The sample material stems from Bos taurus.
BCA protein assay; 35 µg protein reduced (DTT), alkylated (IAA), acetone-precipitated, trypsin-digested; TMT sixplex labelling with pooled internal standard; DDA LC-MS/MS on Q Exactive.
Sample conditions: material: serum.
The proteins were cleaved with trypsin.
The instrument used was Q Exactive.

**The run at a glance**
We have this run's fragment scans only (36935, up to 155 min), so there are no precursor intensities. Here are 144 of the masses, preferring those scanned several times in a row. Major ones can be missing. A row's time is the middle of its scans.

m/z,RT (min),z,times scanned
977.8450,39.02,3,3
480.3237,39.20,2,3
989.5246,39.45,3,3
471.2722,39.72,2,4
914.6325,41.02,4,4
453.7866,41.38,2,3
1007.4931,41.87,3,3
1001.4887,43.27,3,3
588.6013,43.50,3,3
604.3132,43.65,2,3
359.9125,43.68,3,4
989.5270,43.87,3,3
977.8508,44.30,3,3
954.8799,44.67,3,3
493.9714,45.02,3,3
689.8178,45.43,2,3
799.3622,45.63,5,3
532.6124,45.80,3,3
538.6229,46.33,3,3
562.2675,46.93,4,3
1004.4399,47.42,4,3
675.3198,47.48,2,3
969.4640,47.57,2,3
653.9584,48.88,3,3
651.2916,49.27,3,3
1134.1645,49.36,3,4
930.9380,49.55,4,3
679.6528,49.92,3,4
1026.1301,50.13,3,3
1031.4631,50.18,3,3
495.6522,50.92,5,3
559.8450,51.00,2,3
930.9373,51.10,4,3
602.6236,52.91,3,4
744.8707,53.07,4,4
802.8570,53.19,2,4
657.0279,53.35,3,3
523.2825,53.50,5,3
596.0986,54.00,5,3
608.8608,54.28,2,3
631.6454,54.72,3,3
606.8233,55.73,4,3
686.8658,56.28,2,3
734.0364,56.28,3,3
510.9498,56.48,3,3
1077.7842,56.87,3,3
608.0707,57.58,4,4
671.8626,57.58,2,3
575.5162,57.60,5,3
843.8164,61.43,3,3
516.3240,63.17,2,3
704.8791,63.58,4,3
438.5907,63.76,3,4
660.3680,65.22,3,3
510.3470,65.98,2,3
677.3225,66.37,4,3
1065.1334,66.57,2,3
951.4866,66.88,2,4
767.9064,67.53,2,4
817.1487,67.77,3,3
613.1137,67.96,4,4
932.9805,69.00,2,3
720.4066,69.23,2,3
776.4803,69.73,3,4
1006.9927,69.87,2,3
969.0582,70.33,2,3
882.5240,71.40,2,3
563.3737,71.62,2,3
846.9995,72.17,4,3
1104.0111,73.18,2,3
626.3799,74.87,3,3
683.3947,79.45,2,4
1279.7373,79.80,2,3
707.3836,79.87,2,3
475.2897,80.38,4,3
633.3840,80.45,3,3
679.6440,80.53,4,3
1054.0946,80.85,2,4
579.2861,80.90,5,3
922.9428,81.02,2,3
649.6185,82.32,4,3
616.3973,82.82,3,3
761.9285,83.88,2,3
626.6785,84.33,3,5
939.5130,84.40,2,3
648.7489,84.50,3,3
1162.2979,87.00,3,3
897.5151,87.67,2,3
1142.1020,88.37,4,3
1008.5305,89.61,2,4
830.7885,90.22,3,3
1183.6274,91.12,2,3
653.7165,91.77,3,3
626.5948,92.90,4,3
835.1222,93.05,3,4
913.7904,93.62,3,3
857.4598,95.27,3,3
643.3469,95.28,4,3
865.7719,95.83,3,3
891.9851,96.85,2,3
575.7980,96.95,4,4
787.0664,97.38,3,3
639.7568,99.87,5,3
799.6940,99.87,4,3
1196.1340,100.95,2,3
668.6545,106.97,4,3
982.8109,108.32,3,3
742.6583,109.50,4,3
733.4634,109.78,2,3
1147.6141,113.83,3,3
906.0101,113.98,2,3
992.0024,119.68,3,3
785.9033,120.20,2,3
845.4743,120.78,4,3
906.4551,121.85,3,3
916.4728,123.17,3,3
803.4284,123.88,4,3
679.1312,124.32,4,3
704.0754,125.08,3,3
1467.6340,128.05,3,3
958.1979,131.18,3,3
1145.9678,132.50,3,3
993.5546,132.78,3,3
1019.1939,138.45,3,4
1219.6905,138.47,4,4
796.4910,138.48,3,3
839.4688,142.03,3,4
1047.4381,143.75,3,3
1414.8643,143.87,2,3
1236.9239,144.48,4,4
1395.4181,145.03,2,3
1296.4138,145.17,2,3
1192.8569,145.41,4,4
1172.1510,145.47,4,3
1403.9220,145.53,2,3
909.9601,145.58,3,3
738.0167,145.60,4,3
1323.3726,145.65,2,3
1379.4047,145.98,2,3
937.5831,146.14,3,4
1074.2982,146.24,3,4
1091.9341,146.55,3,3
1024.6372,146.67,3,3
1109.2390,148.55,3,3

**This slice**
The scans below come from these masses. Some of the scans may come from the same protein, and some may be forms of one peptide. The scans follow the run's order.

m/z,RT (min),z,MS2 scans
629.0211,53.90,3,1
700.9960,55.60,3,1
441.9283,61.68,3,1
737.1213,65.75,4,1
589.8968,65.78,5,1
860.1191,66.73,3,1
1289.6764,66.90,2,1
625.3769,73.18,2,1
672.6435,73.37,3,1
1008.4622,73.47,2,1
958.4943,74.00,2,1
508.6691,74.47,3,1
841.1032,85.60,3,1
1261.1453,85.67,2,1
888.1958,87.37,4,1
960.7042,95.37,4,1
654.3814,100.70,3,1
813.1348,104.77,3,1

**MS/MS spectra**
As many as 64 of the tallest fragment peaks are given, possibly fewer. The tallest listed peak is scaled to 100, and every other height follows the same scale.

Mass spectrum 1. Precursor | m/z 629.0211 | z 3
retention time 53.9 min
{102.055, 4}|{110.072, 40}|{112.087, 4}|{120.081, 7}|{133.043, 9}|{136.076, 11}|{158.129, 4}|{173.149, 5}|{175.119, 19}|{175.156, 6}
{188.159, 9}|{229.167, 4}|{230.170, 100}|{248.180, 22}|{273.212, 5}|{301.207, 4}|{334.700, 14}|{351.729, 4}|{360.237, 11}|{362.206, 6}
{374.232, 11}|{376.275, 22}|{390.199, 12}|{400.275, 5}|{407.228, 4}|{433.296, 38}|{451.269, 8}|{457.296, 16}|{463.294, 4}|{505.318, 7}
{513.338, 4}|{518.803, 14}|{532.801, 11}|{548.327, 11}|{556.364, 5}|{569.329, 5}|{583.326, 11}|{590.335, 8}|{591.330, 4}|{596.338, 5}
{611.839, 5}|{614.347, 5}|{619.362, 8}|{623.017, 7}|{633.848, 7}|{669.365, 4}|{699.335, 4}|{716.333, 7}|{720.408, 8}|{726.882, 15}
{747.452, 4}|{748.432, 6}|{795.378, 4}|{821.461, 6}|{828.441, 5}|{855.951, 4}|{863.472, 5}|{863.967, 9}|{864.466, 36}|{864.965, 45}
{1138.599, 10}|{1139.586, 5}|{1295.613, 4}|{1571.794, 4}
Interpretation: [TMT6plex]-C[Carbamidomethyl]K[TMT6plex]PGYTTADGK[TMT6plex]
Confidence in the match: 99%
Other possibilities: none
Protein: Complement factor H related 5 (CFHR5, E1BCJ2)
Explained peaks: 133.043 [Imm-C(cam)] | 136.076 [Imm-Y] | 230.170 [whole tag] | 362.206 [a1] | 374.232 [b2(2+)] | 376.275 [y1] | 390.199 [b1] | 433.296 [y2] | 451.269 [b4(2+)] | 532.801 [b5(2+)] | 548.327 [y3] | 583.326 [b6(2+)] | 619.362 [y4] | 623.017 [precursor-H2O(3+)] | 633.848 [b7(2+)] | 669.365 [b8(2+)] | 720.408 [y5] | 726.882 [b9(2+)] | 747.452 [b2] | 748.432 [y10(2+)] | 821.461 [y6] | 1138.599 [y9]

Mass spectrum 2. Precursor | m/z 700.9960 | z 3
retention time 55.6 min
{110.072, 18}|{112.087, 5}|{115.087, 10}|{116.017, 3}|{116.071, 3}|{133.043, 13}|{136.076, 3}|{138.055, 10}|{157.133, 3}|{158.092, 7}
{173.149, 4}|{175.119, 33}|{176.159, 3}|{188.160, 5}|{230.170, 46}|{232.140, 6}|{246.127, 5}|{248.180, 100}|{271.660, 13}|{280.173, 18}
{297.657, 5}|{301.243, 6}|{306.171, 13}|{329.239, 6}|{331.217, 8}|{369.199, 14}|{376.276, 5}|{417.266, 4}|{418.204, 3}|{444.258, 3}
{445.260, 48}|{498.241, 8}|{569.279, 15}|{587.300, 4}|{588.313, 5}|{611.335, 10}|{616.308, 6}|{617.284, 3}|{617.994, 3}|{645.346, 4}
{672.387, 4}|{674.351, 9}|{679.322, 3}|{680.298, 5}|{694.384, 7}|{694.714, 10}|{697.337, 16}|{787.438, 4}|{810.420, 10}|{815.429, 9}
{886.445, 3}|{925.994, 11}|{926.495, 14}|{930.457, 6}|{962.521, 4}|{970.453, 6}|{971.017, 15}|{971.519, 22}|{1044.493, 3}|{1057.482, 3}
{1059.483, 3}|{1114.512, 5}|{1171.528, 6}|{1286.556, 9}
Interpretation: [TMT6plex]-TNPC[Carbamidomethyl]LN[Deamidated]GGSC[Carbamidomethyl]LQAEGHR
Confidence in the match: 99%
Other possibilities: none
Protein: Coagulation factor XII (F12, P98140)
Explained peaks: 110.072 [Imm-H] | 112.087 [Imm-R-NH3] | 133.043 [Imm-C(cam)] | 158.092 [y1-NH3] | 175.119 [y1] | 230.170 [whole tag] | 331.217 [b1] | 369.199 [y3] | 417.266 [a2] | 445.260 [b2] | 498.241 [y4] | 569.279 [y5] | 679.322 [y6-H2O] | 697.337 [y6] | 787.438 [a5] | 810.420 [y7] | 815.429 [b5] | 930.457 [b6] | 970.453 [y8] | 1044.493 [b8] | 1057.482 [y9] | 1114.512 [y10] | 1171.528 [y11] | 1286.556 [y12]

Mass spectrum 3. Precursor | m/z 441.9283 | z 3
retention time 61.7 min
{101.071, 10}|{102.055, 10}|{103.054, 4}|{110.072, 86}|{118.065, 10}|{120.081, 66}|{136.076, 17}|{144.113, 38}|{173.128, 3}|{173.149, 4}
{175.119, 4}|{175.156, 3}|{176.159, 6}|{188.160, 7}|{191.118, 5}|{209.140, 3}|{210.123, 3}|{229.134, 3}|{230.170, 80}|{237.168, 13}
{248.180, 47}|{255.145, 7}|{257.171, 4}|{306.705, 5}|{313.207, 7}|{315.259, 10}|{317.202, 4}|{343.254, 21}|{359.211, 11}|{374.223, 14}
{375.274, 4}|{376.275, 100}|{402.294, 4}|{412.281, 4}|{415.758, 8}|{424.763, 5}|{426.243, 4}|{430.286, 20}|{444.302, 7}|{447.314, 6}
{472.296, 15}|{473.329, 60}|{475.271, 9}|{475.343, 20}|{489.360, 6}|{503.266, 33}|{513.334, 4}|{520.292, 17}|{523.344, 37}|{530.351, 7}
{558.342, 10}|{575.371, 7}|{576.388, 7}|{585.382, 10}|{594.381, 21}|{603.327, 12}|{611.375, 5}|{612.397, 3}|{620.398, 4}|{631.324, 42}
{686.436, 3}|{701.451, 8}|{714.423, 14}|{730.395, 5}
Interpretation: [TMT6plex]-SGEQVAFK[TMT6plex]
Confidence in the match: 99%
Other possibilities: none
Protein: Complement factor H (CFH, Q28085)
Explained peaks: 101.071 [Imm-Q] | 102.055 [Imm-E] | 120.081 [Imm-F] | 230.170 [whole tag] | 317.202 [b1] | 374.223 [b2] | 376.275 [y1] | 475.271 [a3] | 503.266 [b3] | 523.344 [y2] | 594.381 [y3] | 603.327 [a4] | 631.324 [b4] | 730.395 [b5]

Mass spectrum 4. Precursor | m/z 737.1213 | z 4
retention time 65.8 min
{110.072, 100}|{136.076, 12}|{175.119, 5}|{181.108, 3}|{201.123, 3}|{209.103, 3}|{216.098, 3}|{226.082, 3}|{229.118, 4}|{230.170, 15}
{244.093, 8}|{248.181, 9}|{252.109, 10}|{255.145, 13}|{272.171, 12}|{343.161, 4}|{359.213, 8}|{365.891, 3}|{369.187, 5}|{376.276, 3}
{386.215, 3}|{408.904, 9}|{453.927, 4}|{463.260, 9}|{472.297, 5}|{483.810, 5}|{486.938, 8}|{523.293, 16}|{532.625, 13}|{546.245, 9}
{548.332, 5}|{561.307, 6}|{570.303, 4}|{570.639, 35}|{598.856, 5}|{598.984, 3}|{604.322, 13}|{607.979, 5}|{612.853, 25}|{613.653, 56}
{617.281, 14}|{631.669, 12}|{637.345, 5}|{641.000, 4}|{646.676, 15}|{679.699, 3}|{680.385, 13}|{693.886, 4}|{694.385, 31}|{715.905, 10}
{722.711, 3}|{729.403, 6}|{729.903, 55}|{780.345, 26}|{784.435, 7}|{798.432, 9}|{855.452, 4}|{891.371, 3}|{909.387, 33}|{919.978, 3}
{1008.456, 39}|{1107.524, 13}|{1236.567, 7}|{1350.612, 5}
Interpretation: [TMT6plex]-EIHK[TMT6plex]EEYAHNEVVEYAC[Carbamidomethyl]NPR
Confidence in the match: 99%
Other possibilities: none
Protein: Complement factor H (CFH, Q28085)
Explained peaks: 110.072 [Imm-H] | 136.076 [Imm-Y] | 175.119 [y1] | 181.108 [int. AH-CO] | 201.123 [int. EV-CO] | 209.103 [int. AH] | 216.098 [int. NE-CO] | 226.082 [int. NE-H2O] | 229.118 [int. EV] | 230.170 [whole tag] | 244.093 [int. NE] | 252.109 [int. HN] | 255.145 [y2-NH3] | 272.171 [y2] | 343.161 [int. NEV] | 359.213 [b1] | 365.891 [b5(3+)] | 369.187 [y3-NH3] | 386.215 [y3] | 408.904 [b6(3+)] | 463.260 [b7(3+)] | 472.297 [b2] | 483.810 [b4(2+)] | 486.938 [b8(3+)] | 532.625 [b9(3+)] | 546.245 [y4] | 548.332 [b5(2+)] | 570.639 [b10(3+)] | 612.853 [b6(2+)] | 613.653 [b11(3+)] | 617.281 [y5] | 646.676 [b12(3+)] | 679.699 [b13(3+)] | 694.385 [b7(2+)] | 722.711 [b14(3+)] | 729.903 [b8(2+)] | 780.345 [y6] | 798.432 [b9(2+)] | 855.452 [b10(2+)] | 891.371 [y7-H2O] | 909.387 [y7] | 919.978 [b11(2+)] | 1008.456 [y8] | 1107.524 [y9] | 1236.567 [y10] | 1350.612 [y11]

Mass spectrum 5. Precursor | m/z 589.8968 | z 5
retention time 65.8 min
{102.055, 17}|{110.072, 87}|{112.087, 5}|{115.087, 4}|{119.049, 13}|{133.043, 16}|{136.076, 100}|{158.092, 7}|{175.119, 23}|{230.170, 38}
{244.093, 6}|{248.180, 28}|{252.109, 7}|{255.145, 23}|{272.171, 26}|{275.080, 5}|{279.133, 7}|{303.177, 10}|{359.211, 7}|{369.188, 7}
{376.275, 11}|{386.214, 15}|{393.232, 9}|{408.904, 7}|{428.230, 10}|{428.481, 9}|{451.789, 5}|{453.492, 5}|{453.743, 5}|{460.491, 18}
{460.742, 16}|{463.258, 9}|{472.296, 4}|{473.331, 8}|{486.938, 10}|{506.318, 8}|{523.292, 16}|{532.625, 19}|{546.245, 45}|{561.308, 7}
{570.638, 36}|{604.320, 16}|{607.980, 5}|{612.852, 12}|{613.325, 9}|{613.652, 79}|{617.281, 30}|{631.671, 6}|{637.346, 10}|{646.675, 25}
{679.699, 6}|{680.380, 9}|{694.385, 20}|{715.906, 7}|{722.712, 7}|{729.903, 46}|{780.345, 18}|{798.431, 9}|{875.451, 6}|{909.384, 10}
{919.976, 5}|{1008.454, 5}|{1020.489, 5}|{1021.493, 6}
The same neutral mass as scan 4, at another charge and at about the same time. Recurring here: that scan's y1, y2, y3, y4, y5, y6, y7 and y8.
Interpretation: [TMT6plex]-EIHK[TMT6plex]EEYAHNEVVEYAC[Carbamidomethyl]NPR
Confidence in the match: 99%
Other possibilities: none
Protein: Complement factor H (CFH, Q28085)
Explained peaks: 102.055 [Imm-E] | 110.072 [Imm-H] | 112.087 [Imm-R-NH3] | 133.043 [Imm-C(cam)] | 136.076 [Imm-Y] | 158.092 [y1-NH3] | 175.119 [y1] | 230.170 [whole tag] | 244.093 [int. NE] | 252.109 [int. HN] | 255.145 [y2-NH3] | 272.171 [y2] | 275.080 [int. C[Carbamidomethyl]N] | 359.211 [b1] | 369.188 [y3-NH3] | 386.214 [y3] | 408.904 [b6(3+)] | 463.258 [b7(3+)] | 472.296 [b2] | 486.938 [b8(3+)] | 532.625 [b9(3+)] | 546.245 [y4] | 570.638 [b10(3+)] | 612.852 [b6(2+)] | 613.652 [b11(3+)] | 617.281 [y5] | 646.675 [b12(3+)] | 679.699 [b13(3+)] | 694.385 [b7(2+)] | 722.712 [b14(3+)] | 729.903 [b8(2+)] | 780.345 [y6] | 798.431 [b9(2+)] | 909.384 [y7] | 919.976 [b11(2+)] | 1008.454 [y8]

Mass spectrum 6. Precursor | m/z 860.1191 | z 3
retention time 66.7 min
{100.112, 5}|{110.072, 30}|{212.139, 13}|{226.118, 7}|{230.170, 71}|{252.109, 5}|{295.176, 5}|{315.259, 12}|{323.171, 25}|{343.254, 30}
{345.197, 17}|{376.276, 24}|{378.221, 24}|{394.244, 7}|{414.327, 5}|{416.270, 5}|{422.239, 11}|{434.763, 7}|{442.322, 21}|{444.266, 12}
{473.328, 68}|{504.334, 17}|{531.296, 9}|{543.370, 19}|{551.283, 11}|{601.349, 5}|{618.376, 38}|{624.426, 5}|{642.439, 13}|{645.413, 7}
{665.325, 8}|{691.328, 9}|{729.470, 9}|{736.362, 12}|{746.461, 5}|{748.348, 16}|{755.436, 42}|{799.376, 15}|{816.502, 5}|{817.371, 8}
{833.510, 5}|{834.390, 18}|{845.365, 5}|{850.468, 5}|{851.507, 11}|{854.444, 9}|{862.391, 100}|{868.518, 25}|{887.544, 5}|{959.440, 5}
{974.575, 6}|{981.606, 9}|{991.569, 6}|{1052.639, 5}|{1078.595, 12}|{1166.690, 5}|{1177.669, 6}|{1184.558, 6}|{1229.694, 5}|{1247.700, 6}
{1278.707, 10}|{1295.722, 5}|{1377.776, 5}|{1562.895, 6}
Interpretation: [TMT6plex]-DVSC[Carbamidomethyl]GNPPQVENAIIHNQK[TMT6plex]
Confidence in the match: 99%
Other possibilities: none
Protein: Complement factor H (CFH, Q28085)
Explained peaks: 110.072 [Imm-H] | 226.118 [int. PQ] | 230.170 [whole tag] | 252.109 [int. HN] | 323.171 [int. PPQ] | 345.197 [b1] | 376.276 [y1] | 378.221 [y4(2+)] | 416.270 [a2] | 422.239 [int. PPQV] | 434.763 [y5(2+)] | 444.266 [b2] | 504.334 [y2] | 531.296 [b3] | 551.283 [int. PPQVE] | 601.349 [y3-NH3] | 618.376 [y3] | 665.325 [int. PPQVEN] | 691.328 [b4] | 748.348 [b5] | 755.436 [y4] | 845.365 [b6-NH3] | 850.468 [y13-NH3(2+)] | 854.444 [precursor-NH3(3+)] | 862.391 [b6] | 868.518 [y5] | 959.440 [b7] | 981.606 [y6] | 1052.639 [y7] | 1166.690 [y8] | 1184.558 [b9] | 1278.707 [y9-NH3] | 1295.722 [y9] | 1377.776 [y10-NH3]

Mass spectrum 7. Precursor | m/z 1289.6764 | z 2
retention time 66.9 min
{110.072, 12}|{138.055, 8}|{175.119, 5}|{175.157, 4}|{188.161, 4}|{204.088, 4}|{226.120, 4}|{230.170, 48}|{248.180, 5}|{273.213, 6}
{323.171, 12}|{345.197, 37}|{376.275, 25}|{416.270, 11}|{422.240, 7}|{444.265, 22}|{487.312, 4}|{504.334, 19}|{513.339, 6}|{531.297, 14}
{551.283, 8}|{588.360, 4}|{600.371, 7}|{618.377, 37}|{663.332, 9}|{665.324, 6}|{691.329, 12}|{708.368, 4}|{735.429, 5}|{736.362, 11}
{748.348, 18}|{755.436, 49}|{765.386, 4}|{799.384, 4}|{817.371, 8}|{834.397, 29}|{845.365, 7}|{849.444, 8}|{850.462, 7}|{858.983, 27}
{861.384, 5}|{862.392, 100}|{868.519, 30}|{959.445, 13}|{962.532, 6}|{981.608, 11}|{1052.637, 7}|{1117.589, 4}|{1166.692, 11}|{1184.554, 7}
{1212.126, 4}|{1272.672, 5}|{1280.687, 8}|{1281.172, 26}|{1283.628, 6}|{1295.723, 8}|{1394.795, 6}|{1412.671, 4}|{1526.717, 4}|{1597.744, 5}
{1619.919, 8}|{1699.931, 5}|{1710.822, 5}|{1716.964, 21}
The same neutral mass as scan 6, in a different charge state and at about the same time. The peaks in common include that scan's y2, y3, y4, y5, y6, y7, y8 and y9.
Interpretation: [TMT6plex]-DVSC[Carbamidomethyl]GNPPQVENAIIHNQK[TMT6plex]
Confidence in the match: 99%
Other possibilities: none
Protein: Complement factor H (CFH, Q28085)
Explained peaks: 110.072 [Imm-H] | 226.120 [int. PQ] | 230.170 [whole tag] | 323.171 [int. PPQ] | 345.197 [b1] | 376.275 [y1] | 416.270 [a2] | 422.240 [int. PPQV] | 444.265 [b2] | 487.312 [y2-NH3] | 504.334 [y2] | 531.297 [b3] | 551.283 [int. PPQVE] | 600.371 [y3-H2O] | 618.377 [y3] | 663.332 [a4] | 665.324 [int. PPQVEN] | 691.329 [b4] | 748.348 [b5] | 755.436 [y4] | 834.397 [a6] | 845.365 [b6-NH3] | 850.462 [y13-NH3(2+)] | 858.983 [y13(2+)] | 862.392 [b6] | 868.519 [y5] | 959.445 [b7] | 981.608 [y6] | 1052.637 [y7] | 1117.589 [y18(2+)] | 1166.692 [y8] | 1184.554 [b9] | 1281.172 [precursor-NH3(2+)] | 1283.628 [b10] | 1295.723 [y9] | 1394.795 [y10] | 1412.671 [b11] | 1526.717 [b12] | 1597.744 [b13] | 1619.919 [y12] | 1699.931 [y13-NH3] | 1710.822 [b14] | 1716.964 [y13]

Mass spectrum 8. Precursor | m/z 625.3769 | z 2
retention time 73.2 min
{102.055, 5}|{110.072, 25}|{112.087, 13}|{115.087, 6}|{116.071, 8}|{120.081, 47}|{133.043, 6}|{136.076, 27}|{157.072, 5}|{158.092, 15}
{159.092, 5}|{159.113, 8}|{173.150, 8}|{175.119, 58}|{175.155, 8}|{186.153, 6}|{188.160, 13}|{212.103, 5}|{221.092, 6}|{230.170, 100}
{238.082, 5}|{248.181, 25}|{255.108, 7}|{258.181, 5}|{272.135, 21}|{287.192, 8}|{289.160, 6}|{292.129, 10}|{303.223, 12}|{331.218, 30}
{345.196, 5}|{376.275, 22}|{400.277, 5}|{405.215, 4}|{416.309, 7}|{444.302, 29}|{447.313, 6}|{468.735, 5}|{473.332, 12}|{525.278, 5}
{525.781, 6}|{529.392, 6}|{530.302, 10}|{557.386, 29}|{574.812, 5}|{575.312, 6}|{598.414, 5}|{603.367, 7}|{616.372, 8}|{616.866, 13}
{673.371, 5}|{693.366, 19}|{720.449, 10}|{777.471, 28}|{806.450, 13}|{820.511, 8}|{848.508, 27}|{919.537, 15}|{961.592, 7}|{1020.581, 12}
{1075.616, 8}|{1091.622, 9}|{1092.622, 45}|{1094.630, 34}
Interpretation: [TMT6plex]-TLIYGALNR
Confidence in the match: 75%
Other possibilities: none
Explained peaks: 112.087 [Imm-R-NH3] | 136.076 [Imm-Y] | 158.092 [y1-NH3] | 175.119 [y1] | 221.092 [int. YG] | 230.170 [whole tag] | 272.135 [y2-NH3] | 289.160 [y2] | 292.129 [int. YGA] | 303.223 [a1] | 331.218 [b1] | 405.215 [int. IYGA] | 416.309 [a2] | 444.302 [b2] | 529.392 [a3] | 530.302 [y5] | 557.386 [b3] | 616.372 [precursor-H2O(2+)] | 616.866 [precursor-NH3(2+)] | 693.366 [y6] | 720.449 [b4] | 777.471 [b5] | 806.450 [y7] | 820.511 [a6] | 848.508 [b6] | 919.537 [y8] | 961.592 [b7]

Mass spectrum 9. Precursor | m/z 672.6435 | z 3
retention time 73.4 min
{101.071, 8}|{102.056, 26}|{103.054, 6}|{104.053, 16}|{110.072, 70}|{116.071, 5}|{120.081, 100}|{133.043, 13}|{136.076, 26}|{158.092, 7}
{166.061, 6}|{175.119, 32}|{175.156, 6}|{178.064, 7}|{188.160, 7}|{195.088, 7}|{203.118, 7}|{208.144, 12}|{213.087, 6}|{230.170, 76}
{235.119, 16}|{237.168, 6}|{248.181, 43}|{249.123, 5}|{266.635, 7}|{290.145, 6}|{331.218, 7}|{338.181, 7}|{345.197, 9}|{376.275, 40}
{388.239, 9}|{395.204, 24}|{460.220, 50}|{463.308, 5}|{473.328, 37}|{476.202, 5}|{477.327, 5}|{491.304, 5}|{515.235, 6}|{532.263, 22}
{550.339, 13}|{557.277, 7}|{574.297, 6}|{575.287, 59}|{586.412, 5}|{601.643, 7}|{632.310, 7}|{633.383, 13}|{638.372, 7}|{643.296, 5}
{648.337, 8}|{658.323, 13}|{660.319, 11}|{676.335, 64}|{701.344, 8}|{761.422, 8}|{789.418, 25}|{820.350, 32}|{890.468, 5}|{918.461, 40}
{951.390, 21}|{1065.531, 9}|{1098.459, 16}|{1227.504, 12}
Interpretation: [TMT6plex]-TEDTIEFMC[Carbamidomethyl]QHGYR
Confidence in the match: 99%
Other possibilities: none
Protein: Complement factor H (CFH, Q28085)
Explained peaks: 101.071 [Imm-Q] | 102.056 [Imm-E] | 104.053 [Imm-M] | 110.072 [Imm-H] | 120.081 [Imm-F] | 133.043 [Imm-C(cam)] | 136.076 [Imm-Y] | 158.092 [y1-NH3] | 175.119 [y1] | 195.088 [int. HG] | 230.170 [whole tag] | 266.635 [y4(2+)] | 331.218 [b1] | 338.181 [y2] | 395.204 [y3] | 476.202 [y7(2+)] | 515.235 [y4-NH3] | 532.263 [y4] | 557.277 [b3-H2O] | 575.287 [b3] | 643.296 [y5-NH3] | 648.337 [a4] | 658.323 [b4-H2O] | 660.319 [y5] | 676.335 [b4] | 761.422 [a5] | 789.418 [b5] | 820.350 [y6] | 890.468 [a6] | 918.461 [b6] | 951.390 [y7] | 1065.531 [b7] | 1098.459 [y8] | 1227.504 [y9]

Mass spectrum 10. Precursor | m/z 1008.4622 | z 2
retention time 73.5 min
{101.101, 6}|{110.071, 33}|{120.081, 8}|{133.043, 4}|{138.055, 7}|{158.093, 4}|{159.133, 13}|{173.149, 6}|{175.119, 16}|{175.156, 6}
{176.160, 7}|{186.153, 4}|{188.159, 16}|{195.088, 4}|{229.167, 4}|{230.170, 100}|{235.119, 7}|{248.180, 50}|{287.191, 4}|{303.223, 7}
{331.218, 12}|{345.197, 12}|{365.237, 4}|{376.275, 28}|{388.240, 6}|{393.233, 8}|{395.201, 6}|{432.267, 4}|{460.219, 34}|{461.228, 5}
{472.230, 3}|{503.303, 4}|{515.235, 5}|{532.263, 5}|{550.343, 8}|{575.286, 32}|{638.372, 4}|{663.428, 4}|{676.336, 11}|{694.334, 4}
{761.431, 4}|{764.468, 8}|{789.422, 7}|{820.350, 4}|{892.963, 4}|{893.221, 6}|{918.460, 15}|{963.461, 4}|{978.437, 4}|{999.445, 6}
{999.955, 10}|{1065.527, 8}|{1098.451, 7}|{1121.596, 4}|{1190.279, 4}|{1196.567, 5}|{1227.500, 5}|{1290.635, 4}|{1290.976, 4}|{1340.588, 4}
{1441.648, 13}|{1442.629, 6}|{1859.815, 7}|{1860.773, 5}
The same neutral mass as scan 9, in a different charge state and at about the same time. The peaks in common include scan 9's b6, b7, y1, y3, y4, y6, y8 and y9.
Interpretation: [TMT6plex]-TEDTIEFMC[Carbamidomethyl]QHGYR
Confidence in the match: 99%
Other possibilities: none
Protein: Complement factor H (CFH, Q28085)
Explained peaks: 110.071 [Imm-H] | 120.081 [Imm-F] | 133.043 [Imm-C(cam)] | 158.093 [y1-NH3] | 175.119 [y1] | 230.170 [whole tag] | 303.223 [a1] | 331.218 [b1] | 395.201 [y3] | 432.267 [a2] | 515.235 [y4-NH3] | 532.263 [y4] | 575.286 [b3] | 676.336 [b4] | 789.422 [b5] | 820.350 [y6] | 918.460 [b6] | 999.445 [precursor-H2O(2+)] | 999.955 [precursor-NH3(2+)] | 1065.527 [b7] | 1098.451 [y8] | 1196.567 [b8] | 1227.500 [y9] | 1340.588 [y10]

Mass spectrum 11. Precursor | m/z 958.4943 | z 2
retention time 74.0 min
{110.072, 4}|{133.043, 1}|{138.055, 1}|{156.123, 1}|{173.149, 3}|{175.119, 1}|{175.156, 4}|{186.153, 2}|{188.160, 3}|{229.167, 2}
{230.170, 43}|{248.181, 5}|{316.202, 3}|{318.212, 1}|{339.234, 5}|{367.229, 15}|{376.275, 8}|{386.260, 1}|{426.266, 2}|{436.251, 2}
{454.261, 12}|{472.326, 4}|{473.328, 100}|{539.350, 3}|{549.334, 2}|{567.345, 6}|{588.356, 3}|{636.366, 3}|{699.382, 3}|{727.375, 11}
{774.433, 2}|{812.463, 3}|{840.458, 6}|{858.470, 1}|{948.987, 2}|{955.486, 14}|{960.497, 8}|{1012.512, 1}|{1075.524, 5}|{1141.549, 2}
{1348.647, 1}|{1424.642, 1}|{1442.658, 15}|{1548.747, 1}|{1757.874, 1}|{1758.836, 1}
Interpretation: [TMT6plex]-HSIC[Carbamidomethyl]IN[Deamidated]GEWDPK[TMT6plex] picked at isotope +1
Confidence in the match: 90%
Other possibilities: none
Protein: Complement factor H (CFH, Q28085)
Explained peaks: 110.072 [Imm-H] | 133.043 [Imm-C(cam)] | 230.170 [whole tag] | 339.234 [a1] | 367.229 [b1] | 376.275 [y1] | 426.266 [a2] | 436.251 [b2-H2O] | 454.261 [b2] | 473.328 [y2] | 539.350 [a3] | 549.334 [b3-H2O] | 567.345 [b3] | 588.356 [y3] | 699.382 [a4] | 727.375 [b4] | 774.433 [y4] | 812.463 [a5] | 840.458 [b5] | 948.987 [precursor-H2O(2+)] | 955.486 [b6] | 960.497 [y6] | 1012.512 [b7] | 1075.524 [y7] | 1141.549 [b8] | 1348.647 [y9] | 1424.642 [b10-H2O] | 1442.658 [b10] | 1548.747 [y11]

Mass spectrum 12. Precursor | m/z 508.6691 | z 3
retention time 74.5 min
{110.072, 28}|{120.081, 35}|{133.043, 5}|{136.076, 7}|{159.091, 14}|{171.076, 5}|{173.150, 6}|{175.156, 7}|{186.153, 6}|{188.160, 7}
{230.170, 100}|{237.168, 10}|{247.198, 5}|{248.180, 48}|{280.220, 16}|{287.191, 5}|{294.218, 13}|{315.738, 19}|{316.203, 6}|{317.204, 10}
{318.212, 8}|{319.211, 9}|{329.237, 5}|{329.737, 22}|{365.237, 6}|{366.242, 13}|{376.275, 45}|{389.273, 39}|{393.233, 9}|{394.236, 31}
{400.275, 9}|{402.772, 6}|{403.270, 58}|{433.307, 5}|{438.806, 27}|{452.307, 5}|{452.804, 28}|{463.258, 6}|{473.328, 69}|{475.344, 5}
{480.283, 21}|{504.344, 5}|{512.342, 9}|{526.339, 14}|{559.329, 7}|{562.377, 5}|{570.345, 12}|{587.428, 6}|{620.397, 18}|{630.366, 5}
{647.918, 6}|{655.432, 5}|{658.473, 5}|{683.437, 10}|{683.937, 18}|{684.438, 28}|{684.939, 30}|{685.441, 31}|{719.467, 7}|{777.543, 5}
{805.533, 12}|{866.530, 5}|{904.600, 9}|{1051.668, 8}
Interpretation: [TMT6plex]-K[TMT6plex]AFVFPK[TMT6plex]
Confidence in the match: 99%
Other possibilities: none
Protein: Pentraxin family member (CRP, C4T8B4)
Explained peaks: 120.081 [Imm-F] | 230.170 [whole tag] | 237.168 [y2(2+)] | 294.218 [b1(2+)] | 329.737 [b2(2+)] | 376.275 [y1] | 403.270 [b3(2+)] | 452.804 [b4(2+)] | 473.328 [y2] | 526.339 [b5(2+)] | 587.428 [b1] | 620.397 [y3] | 719.467 [y4] | 777.543 [a3] | 805.533 [b3] | 866.530 [y5] | 904.600 [b4] | 1051.668 [b5]

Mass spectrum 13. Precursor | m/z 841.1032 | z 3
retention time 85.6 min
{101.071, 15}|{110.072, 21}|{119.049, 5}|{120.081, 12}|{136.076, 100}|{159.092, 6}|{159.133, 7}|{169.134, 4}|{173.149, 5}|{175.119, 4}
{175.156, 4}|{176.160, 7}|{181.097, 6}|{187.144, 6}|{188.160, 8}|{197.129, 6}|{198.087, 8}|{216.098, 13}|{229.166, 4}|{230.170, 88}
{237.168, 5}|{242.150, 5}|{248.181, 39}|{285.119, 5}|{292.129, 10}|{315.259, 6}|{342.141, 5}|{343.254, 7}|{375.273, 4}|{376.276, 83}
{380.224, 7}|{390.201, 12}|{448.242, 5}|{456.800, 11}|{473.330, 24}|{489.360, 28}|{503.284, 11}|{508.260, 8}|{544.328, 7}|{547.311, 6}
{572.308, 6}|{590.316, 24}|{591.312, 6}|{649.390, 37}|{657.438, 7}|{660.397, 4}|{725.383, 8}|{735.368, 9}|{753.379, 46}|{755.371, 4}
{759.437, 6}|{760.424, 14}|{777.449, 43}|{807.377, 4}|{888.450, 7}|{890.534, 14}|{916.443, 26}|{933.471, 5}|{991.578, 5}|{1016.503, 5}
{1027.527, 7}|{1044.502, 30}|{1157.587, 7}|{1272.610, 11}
Interpretation: [TMT6plex]-C[Carbamidomethyl]LSYYQLDGSNTIQC[Carbamidomethyl]IK[TMT6plex]
Confidence in the match: 99%
Other possibilities: none
Protein: Complement factor H (CFH, Q28085)
Explained peaks: 101.071 [Imm-Q] | 136.076 [Imm-Y] | 198.087 [int. NT-H2O] | 216.098 [int. NT] | 230.170 [whole tag] | 242.150 [int. QL] | 292.129 [int. YQ] | 376.276 [y1] | 390.201 [b1] | 489.360 [y2] | 503.284 [b2] | 572.308 [b3-H2O] | 590.316 [b3] | 649.390 [y3] | 725.383 [a4] | 735.368 [b4-H2O] | 753.379 [b4] | 759.437 [y4-H2O] | 760.424 [y4-NH3] | 777.449 [y4] | 888.450 [a5] | 890.534 [y5] | 916.443 [b5] | 991.578 [y6] | 1016.503 [a6] | 1044.502 [b6] | 1157.587 [b7] | 1272.610 [b8]

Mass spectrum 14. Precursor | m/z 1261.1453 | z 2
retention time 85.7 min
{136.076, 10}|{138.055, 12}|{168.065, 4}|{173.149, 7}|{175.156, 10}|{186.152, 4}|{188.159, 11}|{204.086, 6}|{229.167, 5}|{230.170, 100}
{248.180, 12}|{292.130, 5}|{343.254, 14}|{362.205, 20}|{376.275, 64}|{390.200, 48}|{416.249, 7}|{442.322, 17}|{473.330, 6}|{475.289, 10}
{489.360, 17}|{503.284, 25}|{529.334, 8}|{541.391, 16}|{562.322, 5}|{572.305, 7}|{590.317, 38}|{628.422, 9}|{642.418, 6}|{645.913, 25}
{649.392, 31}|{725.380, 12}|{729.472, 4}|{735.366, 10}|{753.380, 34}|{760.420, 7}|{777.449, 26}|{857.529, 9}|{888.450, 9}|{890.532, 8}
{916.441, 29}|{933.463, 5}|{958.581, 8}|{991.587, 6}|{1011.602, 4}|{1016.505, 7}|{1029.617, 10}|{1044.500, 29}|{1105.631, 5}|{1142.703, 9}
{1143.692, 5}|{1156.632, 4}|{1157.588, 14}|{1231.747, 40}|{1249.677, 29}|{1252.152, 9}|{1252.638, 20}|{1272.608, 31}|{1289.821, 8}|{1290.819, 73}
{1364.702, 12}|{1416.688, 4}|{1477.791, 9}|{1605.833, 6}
The same neutral mass as scan 13, at another charge and at about the same time. Shared peaks include scan 13's b7, b8, y1, y2, y3, y4, y5 and y6.
Interpretation: [TMT6plex]-C[Carbamidomethyl]LSYYQLDGSNTIQC[Carbamidomethyl]IK[TMT6plex]
Confidence in the match: 99%
Other possibilities: none
Protein: Complement factor H (CFH, Q28085)
Explained peaks: 136.076 [Imm-Y] | 230.170 [whole tag] | 292.130 [int. YQ] | 362.205 [a1] | 376.275 [y1] | 390.200 [b1] | 475.289 [a2] | 489.360 [y2] | 503.284 [b2] | 562.322 [a3] | 572.305 [b3-H2O] | 590.317 [b3] | 649.392 [y3] | 725.380 [a4] | 735.366 [b4-H2O] | 753.380 [b4] | 760.420 [y4-NH3] | 777.449 [y4] | 888.450 [a5] | 890.532 [y5] | 916.441 [b5] | 991.587 [y6] | 1016.505 [a6] | 1044.500 [b6] | 1105.631 [y7] | 1157.588 [b7] | 1249.677 [y9] | 1252.638 [precursor-NH3(2+)] | 1272.608 [b8] | 1364.702 [y10] | 1477.791 [y11] | 1605.833 [y12]

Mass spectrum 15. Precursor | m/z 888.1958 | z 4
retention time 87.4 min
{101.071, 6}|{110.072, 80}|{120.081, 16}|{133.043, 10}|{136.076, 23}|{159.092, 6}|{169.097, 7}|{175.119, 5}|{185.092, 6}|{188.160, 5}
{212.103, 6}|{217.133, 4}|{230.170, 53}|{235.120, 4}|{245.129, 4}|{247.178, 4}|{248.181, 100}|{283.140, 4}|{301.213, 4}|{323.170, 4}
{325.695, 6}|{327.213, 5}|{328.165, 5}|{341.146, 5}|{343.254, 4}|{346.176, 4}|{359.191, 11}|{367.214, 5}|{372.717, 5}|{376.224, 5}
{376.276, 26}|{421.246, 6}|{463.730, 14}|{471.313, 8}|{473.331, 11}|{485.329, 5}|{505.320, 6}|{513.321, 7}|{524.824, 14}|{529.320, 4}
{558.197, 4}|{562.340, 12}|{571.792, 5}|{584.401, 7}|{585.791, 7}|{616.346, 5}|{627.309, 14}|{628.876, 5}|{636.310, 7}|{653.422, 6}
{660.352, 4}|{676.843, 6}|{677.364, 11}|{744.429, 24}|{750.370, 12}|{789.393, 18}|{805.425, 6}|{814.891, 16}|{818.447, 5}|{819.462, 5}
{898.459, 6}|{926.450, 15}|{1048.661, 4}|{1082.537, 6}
Interpretation: [TMT6plex]-IQLC[Carbamidomethyl]PPPPQVPNAC[Carbamidomethyl]DM[Oxidation]TTTVNYQDGEK[TMT6plex] picked at isotope +2
Confidence in the match: 60%
Other possibilities: [TMT6plex]-IQLC[Carbamidomethyl]PP[Oxidation]PPQVPNAC[Carbamidomethyl]DMTTTVNYQDGEK[TMT6plex] picked at isotope +2 (confidence 5%); [TMT6plex]-IQLC[Carbamidomethyl]PPP[Oxidation]PQVPNAC[Carbamidomethyl]DMTTTVNYQDGEK[TMT6plex] picked at isotope +2 (confidence 5%)
Protein: Complement factor H (CFH, Q28085), if the peptide is right
Explained peaks under the best match: 101.071 [Imm-Q] | 133.043 [Imm-C(cam)] | 136.076 [Imm-Y] | 230.170 [whole tag] | 343.254 [b1] | 376.276 [y1] | 471.313 [b2] | 505.320 [y2] | 562.340 [y3] | 584.401 [b3] | 677.364 [y4] | 744.429 [b4] | 805.425 [y5] | 1082.537 [y7]

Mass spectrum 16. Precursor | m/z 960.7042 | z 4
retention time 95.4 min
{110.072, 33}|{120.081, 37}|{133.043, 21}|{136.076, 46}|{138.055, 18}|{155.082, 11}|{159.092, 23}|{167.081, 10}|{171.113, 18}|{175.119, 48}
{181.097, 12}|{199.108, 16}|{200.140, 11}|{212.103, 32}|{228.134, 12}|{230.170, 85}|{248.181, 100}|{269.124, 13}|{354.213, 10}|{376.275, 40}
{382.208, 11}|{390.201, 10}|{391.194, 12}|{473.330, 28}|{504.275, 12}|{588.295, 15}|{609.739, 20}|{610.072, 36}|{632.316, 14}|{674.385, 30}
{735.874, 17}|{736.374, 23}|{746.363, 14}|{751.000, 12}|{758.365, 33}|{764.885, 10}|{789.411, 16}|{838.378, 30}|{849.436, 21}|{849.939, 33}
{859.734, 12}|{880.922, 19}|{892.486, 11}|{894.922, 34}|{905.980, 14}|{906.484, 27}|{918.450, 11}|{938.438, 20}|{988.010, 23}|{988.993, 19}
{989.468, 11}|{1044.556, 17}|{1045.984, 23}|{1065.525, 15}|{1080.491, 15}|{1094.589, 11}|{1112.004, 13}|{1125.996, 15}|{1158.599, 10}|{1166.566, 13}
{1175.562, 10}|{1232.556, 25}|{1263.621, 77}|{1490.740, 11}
Interpretation: [TMT6plex]-C[Carbamidomethyl]LGGEWSRPQDC[Carbamidomethyl]ISTNC[Carbamidomethyl]VNLPTFEDAVLTDR
Confidence in the match: 99%
Other possibilities: none
Protein: Complement factor H (CFH, Q28085)
Explained peaks: 120.081 [Imm-F] | 133.043 [Imm-C(cam)] | 159.092 [Imm-W] | 175.119 [y1] | 228.134 [int. LGG] | 230.170 [whole tag] | 390.201 [b1] | 391.194 [y3] | 504.275 [y4] | 588.295 [b8(2+)] | 632.316 [y11(2+)] | 674.385 [y6] | 746.363 [b5] | 758.365 [b11(2+)] | 789.411 [y7] | 838.378 [b12(2+)] | 894.922 [b13(2+)] | 918.450 [y8] | 938.438 [b14(2+)] | 1045.984 [b16(2+)] | 1065.525 [y9] | 1125.996 [b17(2+)] | 1166.566 [y10] | 1232.556 [b19(2+)] | 1263.621 [y11] | 1490.740 [y13]

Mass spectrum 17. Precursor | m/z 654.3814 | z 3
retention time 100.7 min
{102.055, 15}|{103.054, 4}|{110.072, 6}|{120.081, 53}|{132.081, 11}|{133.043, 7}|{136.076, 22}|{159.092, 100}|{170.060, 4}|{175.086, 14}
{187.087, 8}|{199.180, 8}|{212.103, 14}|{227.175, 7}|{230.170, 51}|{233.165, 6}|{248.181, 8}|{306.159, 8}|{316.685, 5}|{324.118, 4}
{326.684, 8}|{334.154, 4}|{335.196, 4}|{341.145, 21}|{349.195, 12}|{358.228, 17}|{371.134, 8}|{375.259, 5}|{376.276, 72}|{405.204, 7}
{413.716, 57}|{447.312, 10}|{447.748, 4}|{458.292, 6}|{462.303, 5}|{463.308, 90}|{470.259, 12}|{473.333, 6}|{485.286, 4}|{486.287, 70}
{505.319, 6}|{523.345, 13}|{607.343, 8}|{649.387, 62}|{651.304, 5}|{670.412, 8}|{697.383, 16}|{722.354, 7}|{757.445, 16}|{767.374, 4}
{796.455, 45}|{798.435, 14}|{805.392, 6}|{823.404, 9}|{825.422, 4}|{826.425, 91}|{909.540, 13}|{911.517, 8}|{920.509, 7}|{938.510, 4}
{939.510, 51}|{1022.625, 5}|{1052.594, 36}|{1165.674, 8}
Interpretation: [TMT6plex]-QQPNEILIFWSK[TMT6plex]
Confidence in the match: 99%
Other possibilities: none
Protein: Pentraxin family member (CRP, C4T8B4)
Explained peaks: 102.055 [Imm-E] | 120.081 [Imm-F] | 159.092 [Imm-W] | 199.180 [int. IL-CO] | 212.103 [int. PN] | 227.175 [int. IL] | 230.170 [whole tag] | 306.159 [int. FW-CO] | 316.685 [y3-NH3(2+)] | 334.154 [int. FW] | 341.145 [int. PNE] | 358.228 [b1] | 376.276 [y1] | 458.292 [a2] | 463.308 [y2] | 470.259 [int. NEIL] | 486.287 [b2] | 649.387 [y3] | 697.383 [b4] | 796.455 [y4] | 798.435 [a5] | 826.425 [b5] | 909.540 [y5] | 911.517 [a6] | 939.510 [b6] | 1022.625 [y6] | 1052.594 [b7] | 1165.674 [b8]

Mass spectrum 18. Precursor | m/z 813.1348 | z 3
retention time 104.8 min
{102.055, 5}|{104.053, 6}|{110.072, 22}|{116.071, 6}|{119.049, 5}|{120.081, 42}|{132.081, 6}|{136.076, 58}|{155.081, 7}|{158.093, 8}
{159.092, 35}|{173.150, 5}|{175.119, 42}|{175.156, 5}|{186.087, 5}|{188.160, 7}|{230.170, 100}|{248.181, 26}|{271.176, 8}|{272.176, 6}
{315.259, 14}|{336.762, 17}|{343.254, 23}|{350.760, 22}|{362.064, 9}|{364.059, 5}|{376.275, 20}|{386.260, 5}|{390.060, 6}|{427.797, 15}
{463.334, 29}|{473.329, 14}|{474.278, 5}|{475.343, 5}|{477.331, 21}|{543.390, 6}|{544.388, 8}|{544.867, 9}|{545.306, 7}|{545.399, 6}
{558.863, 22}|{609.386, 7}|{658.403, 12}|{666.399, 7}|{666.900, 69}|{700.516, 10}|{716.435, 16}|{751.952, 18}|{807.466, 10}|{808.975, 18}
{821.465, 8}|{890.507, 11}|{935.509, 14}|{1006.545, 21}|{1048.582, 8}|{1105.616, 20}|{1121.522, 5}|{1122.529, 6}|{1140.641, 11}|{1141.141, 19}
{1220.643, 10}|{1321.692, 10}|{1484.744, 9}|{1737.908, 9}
Interpretation: [TMT6plex]-LK[TMT6plex]PGVYTDVANYLAWIR
Confidence in the match: 99%
Other possibilities: none
Protein: Coagulation factor XII (F12, P98140)
Explained peaks: 136.076 [Imm-Y] | 155.081 [int. PG] | 158.093 [y1-NH3] | 159.092 [Imm-W] | 175.119 [y1] | 186.087 [int. AN] | 230.170 [whole tag] | 271.176 [y2-NH3] | 315.259 [a1] | 343.254 [b1] | 350.760 [b2(2+)] | 427.797 [b4(2+)] | 474.278 [y3] | 477.331 [b5(2+)] | 558.863 [b6(2+)] | 609.386 [b7(2+)] | 658.403 [y5] | 666.900 [b8(2+)] | 700.516 [b2] | 716.435 [b9(2+)] | 751.952 [b10(2+)] | 807.466 [precursor-NH3(3+)] | 808.975 [b11(2+)] | 821.465 [y6] | 890.507 [b12(2+)] | 935.509 [y7] | 1006.545 [y8] | 1105.616 [y9] | 1220.643 [y10] | 1321.692 [y11] | 1484.744 [y12] | 1737.908 [y15]

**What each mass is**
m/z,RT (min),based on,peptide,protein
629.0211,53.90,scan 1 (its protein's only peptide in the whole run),[TMT6plex]-C[Carbamidomethyl]K[TMT6plex]PGYTTADGK[TMT6plex],CFHR5 (rests on one peptide)
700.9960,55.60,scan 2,[TMT6plex]-TNPC[Carbamidomethyl]LN[Deamidated]GGSC[Carbamidomethyl]LQAEGHR,F12
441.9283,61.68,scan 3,[TMT6plex]-SGEQVAFK[TMT6plex],CFH
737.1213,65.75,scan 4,[TMT6plex]-EIHK[TMT6plex]EEYAHNEVVEYAC[Carbamidomethyl]NPR,CFH
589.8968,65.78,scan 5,[TMT6plex]-EIHK[TMT6plex]EEYAHNEVVEYAC[Carbamidomethyl]NPR,CFH
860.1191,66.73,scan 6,[TMT6plex]-DVSC[Carbamidomethyl]GNPPQVENAIIHNQK[TMT6plex],CFH
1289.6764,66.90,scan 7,[TMT6plex]-DVSC[Carbamidomethyl]GNPPQVENAIIHNQK[TMT6plex],CFH
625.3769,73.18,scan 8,[TMT6plex]-TLIYGALNR (uncertain),-
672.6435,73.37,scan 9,[TMT6plex]-TEDTIEFMC[Carbamidomethyl]QHGYR,CFH
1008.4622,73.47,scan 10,[TMT6plex]-TEDTIEFMC[Carbamidomethyl]QHGYR,CFH
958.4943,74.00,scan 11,[TMT6plex]-HSIC[Carbamidomethyl]IN[Deamidated]GEWDPK[TMT6plex] picked at isotope +1,CFH
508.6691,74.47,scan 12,[TMT6plex]-K[TMT6plex]AFVFPK[TMT6plex],CRP
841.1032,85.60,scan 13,[TMT6plex]-C[Carbamidomethyl]LSYYQLDGSNTIQC[Carbamidomethyl]IK[TMT6plex],CFH
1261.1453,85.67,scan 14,[TMT6plex]-C[Carbamidomethyl]LSYYQLDGSNTIQC[Carbamidomethyl]IK[TMT6plex],CFH
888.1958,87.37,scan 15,[TMT6plex]-IQLC[Carbamidomethyl]PPPPQVPNAC[Carbamidomethyl]DM[Oxidation]TTTVNYQDGEK[TMT6plex] picked at isotope +2 (uncertain),"CFH, if the peptide is right"
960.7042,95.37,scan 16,[TMT6plex]-C[Carbamidomethyl]LGGEWSRPQDC[Carbamidomethyl]ISTNC[Carbamidomethyl]VNLPTFEDAVLTDR,CFH
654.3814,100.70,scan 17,[TMT6plex]-QQPNEILIFWSK[TMT6plex],CRP
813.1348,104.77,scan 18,[TMT6plex]-LK[TMT6plex]PGVYTDVANYLAWIR,F12

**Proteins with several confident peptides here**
- Scans 2 and 18: 2 peptides of Coagulation factor XII (F12, P98140). These scans cover residues 180-196 and 591-607 of its 612 residues.
- Scans 3, 4, 5, 6, 7, 9, 10, 11, 13, 14 and 16: 7 peptides of Complement factor H (CFH, Q28085). These scans cover residues 642-661, 788-799, 981-1011, 1018-1042, 1053-1071 and 1200-1213 of its 1236 residues. Scan 15 may belong here too.
- Scans 12 and 17: 2 peptides of Pentraxin family member (CRP, C4T8B4). These scans cover residues 26-32 and 77-88 of its 224 residues.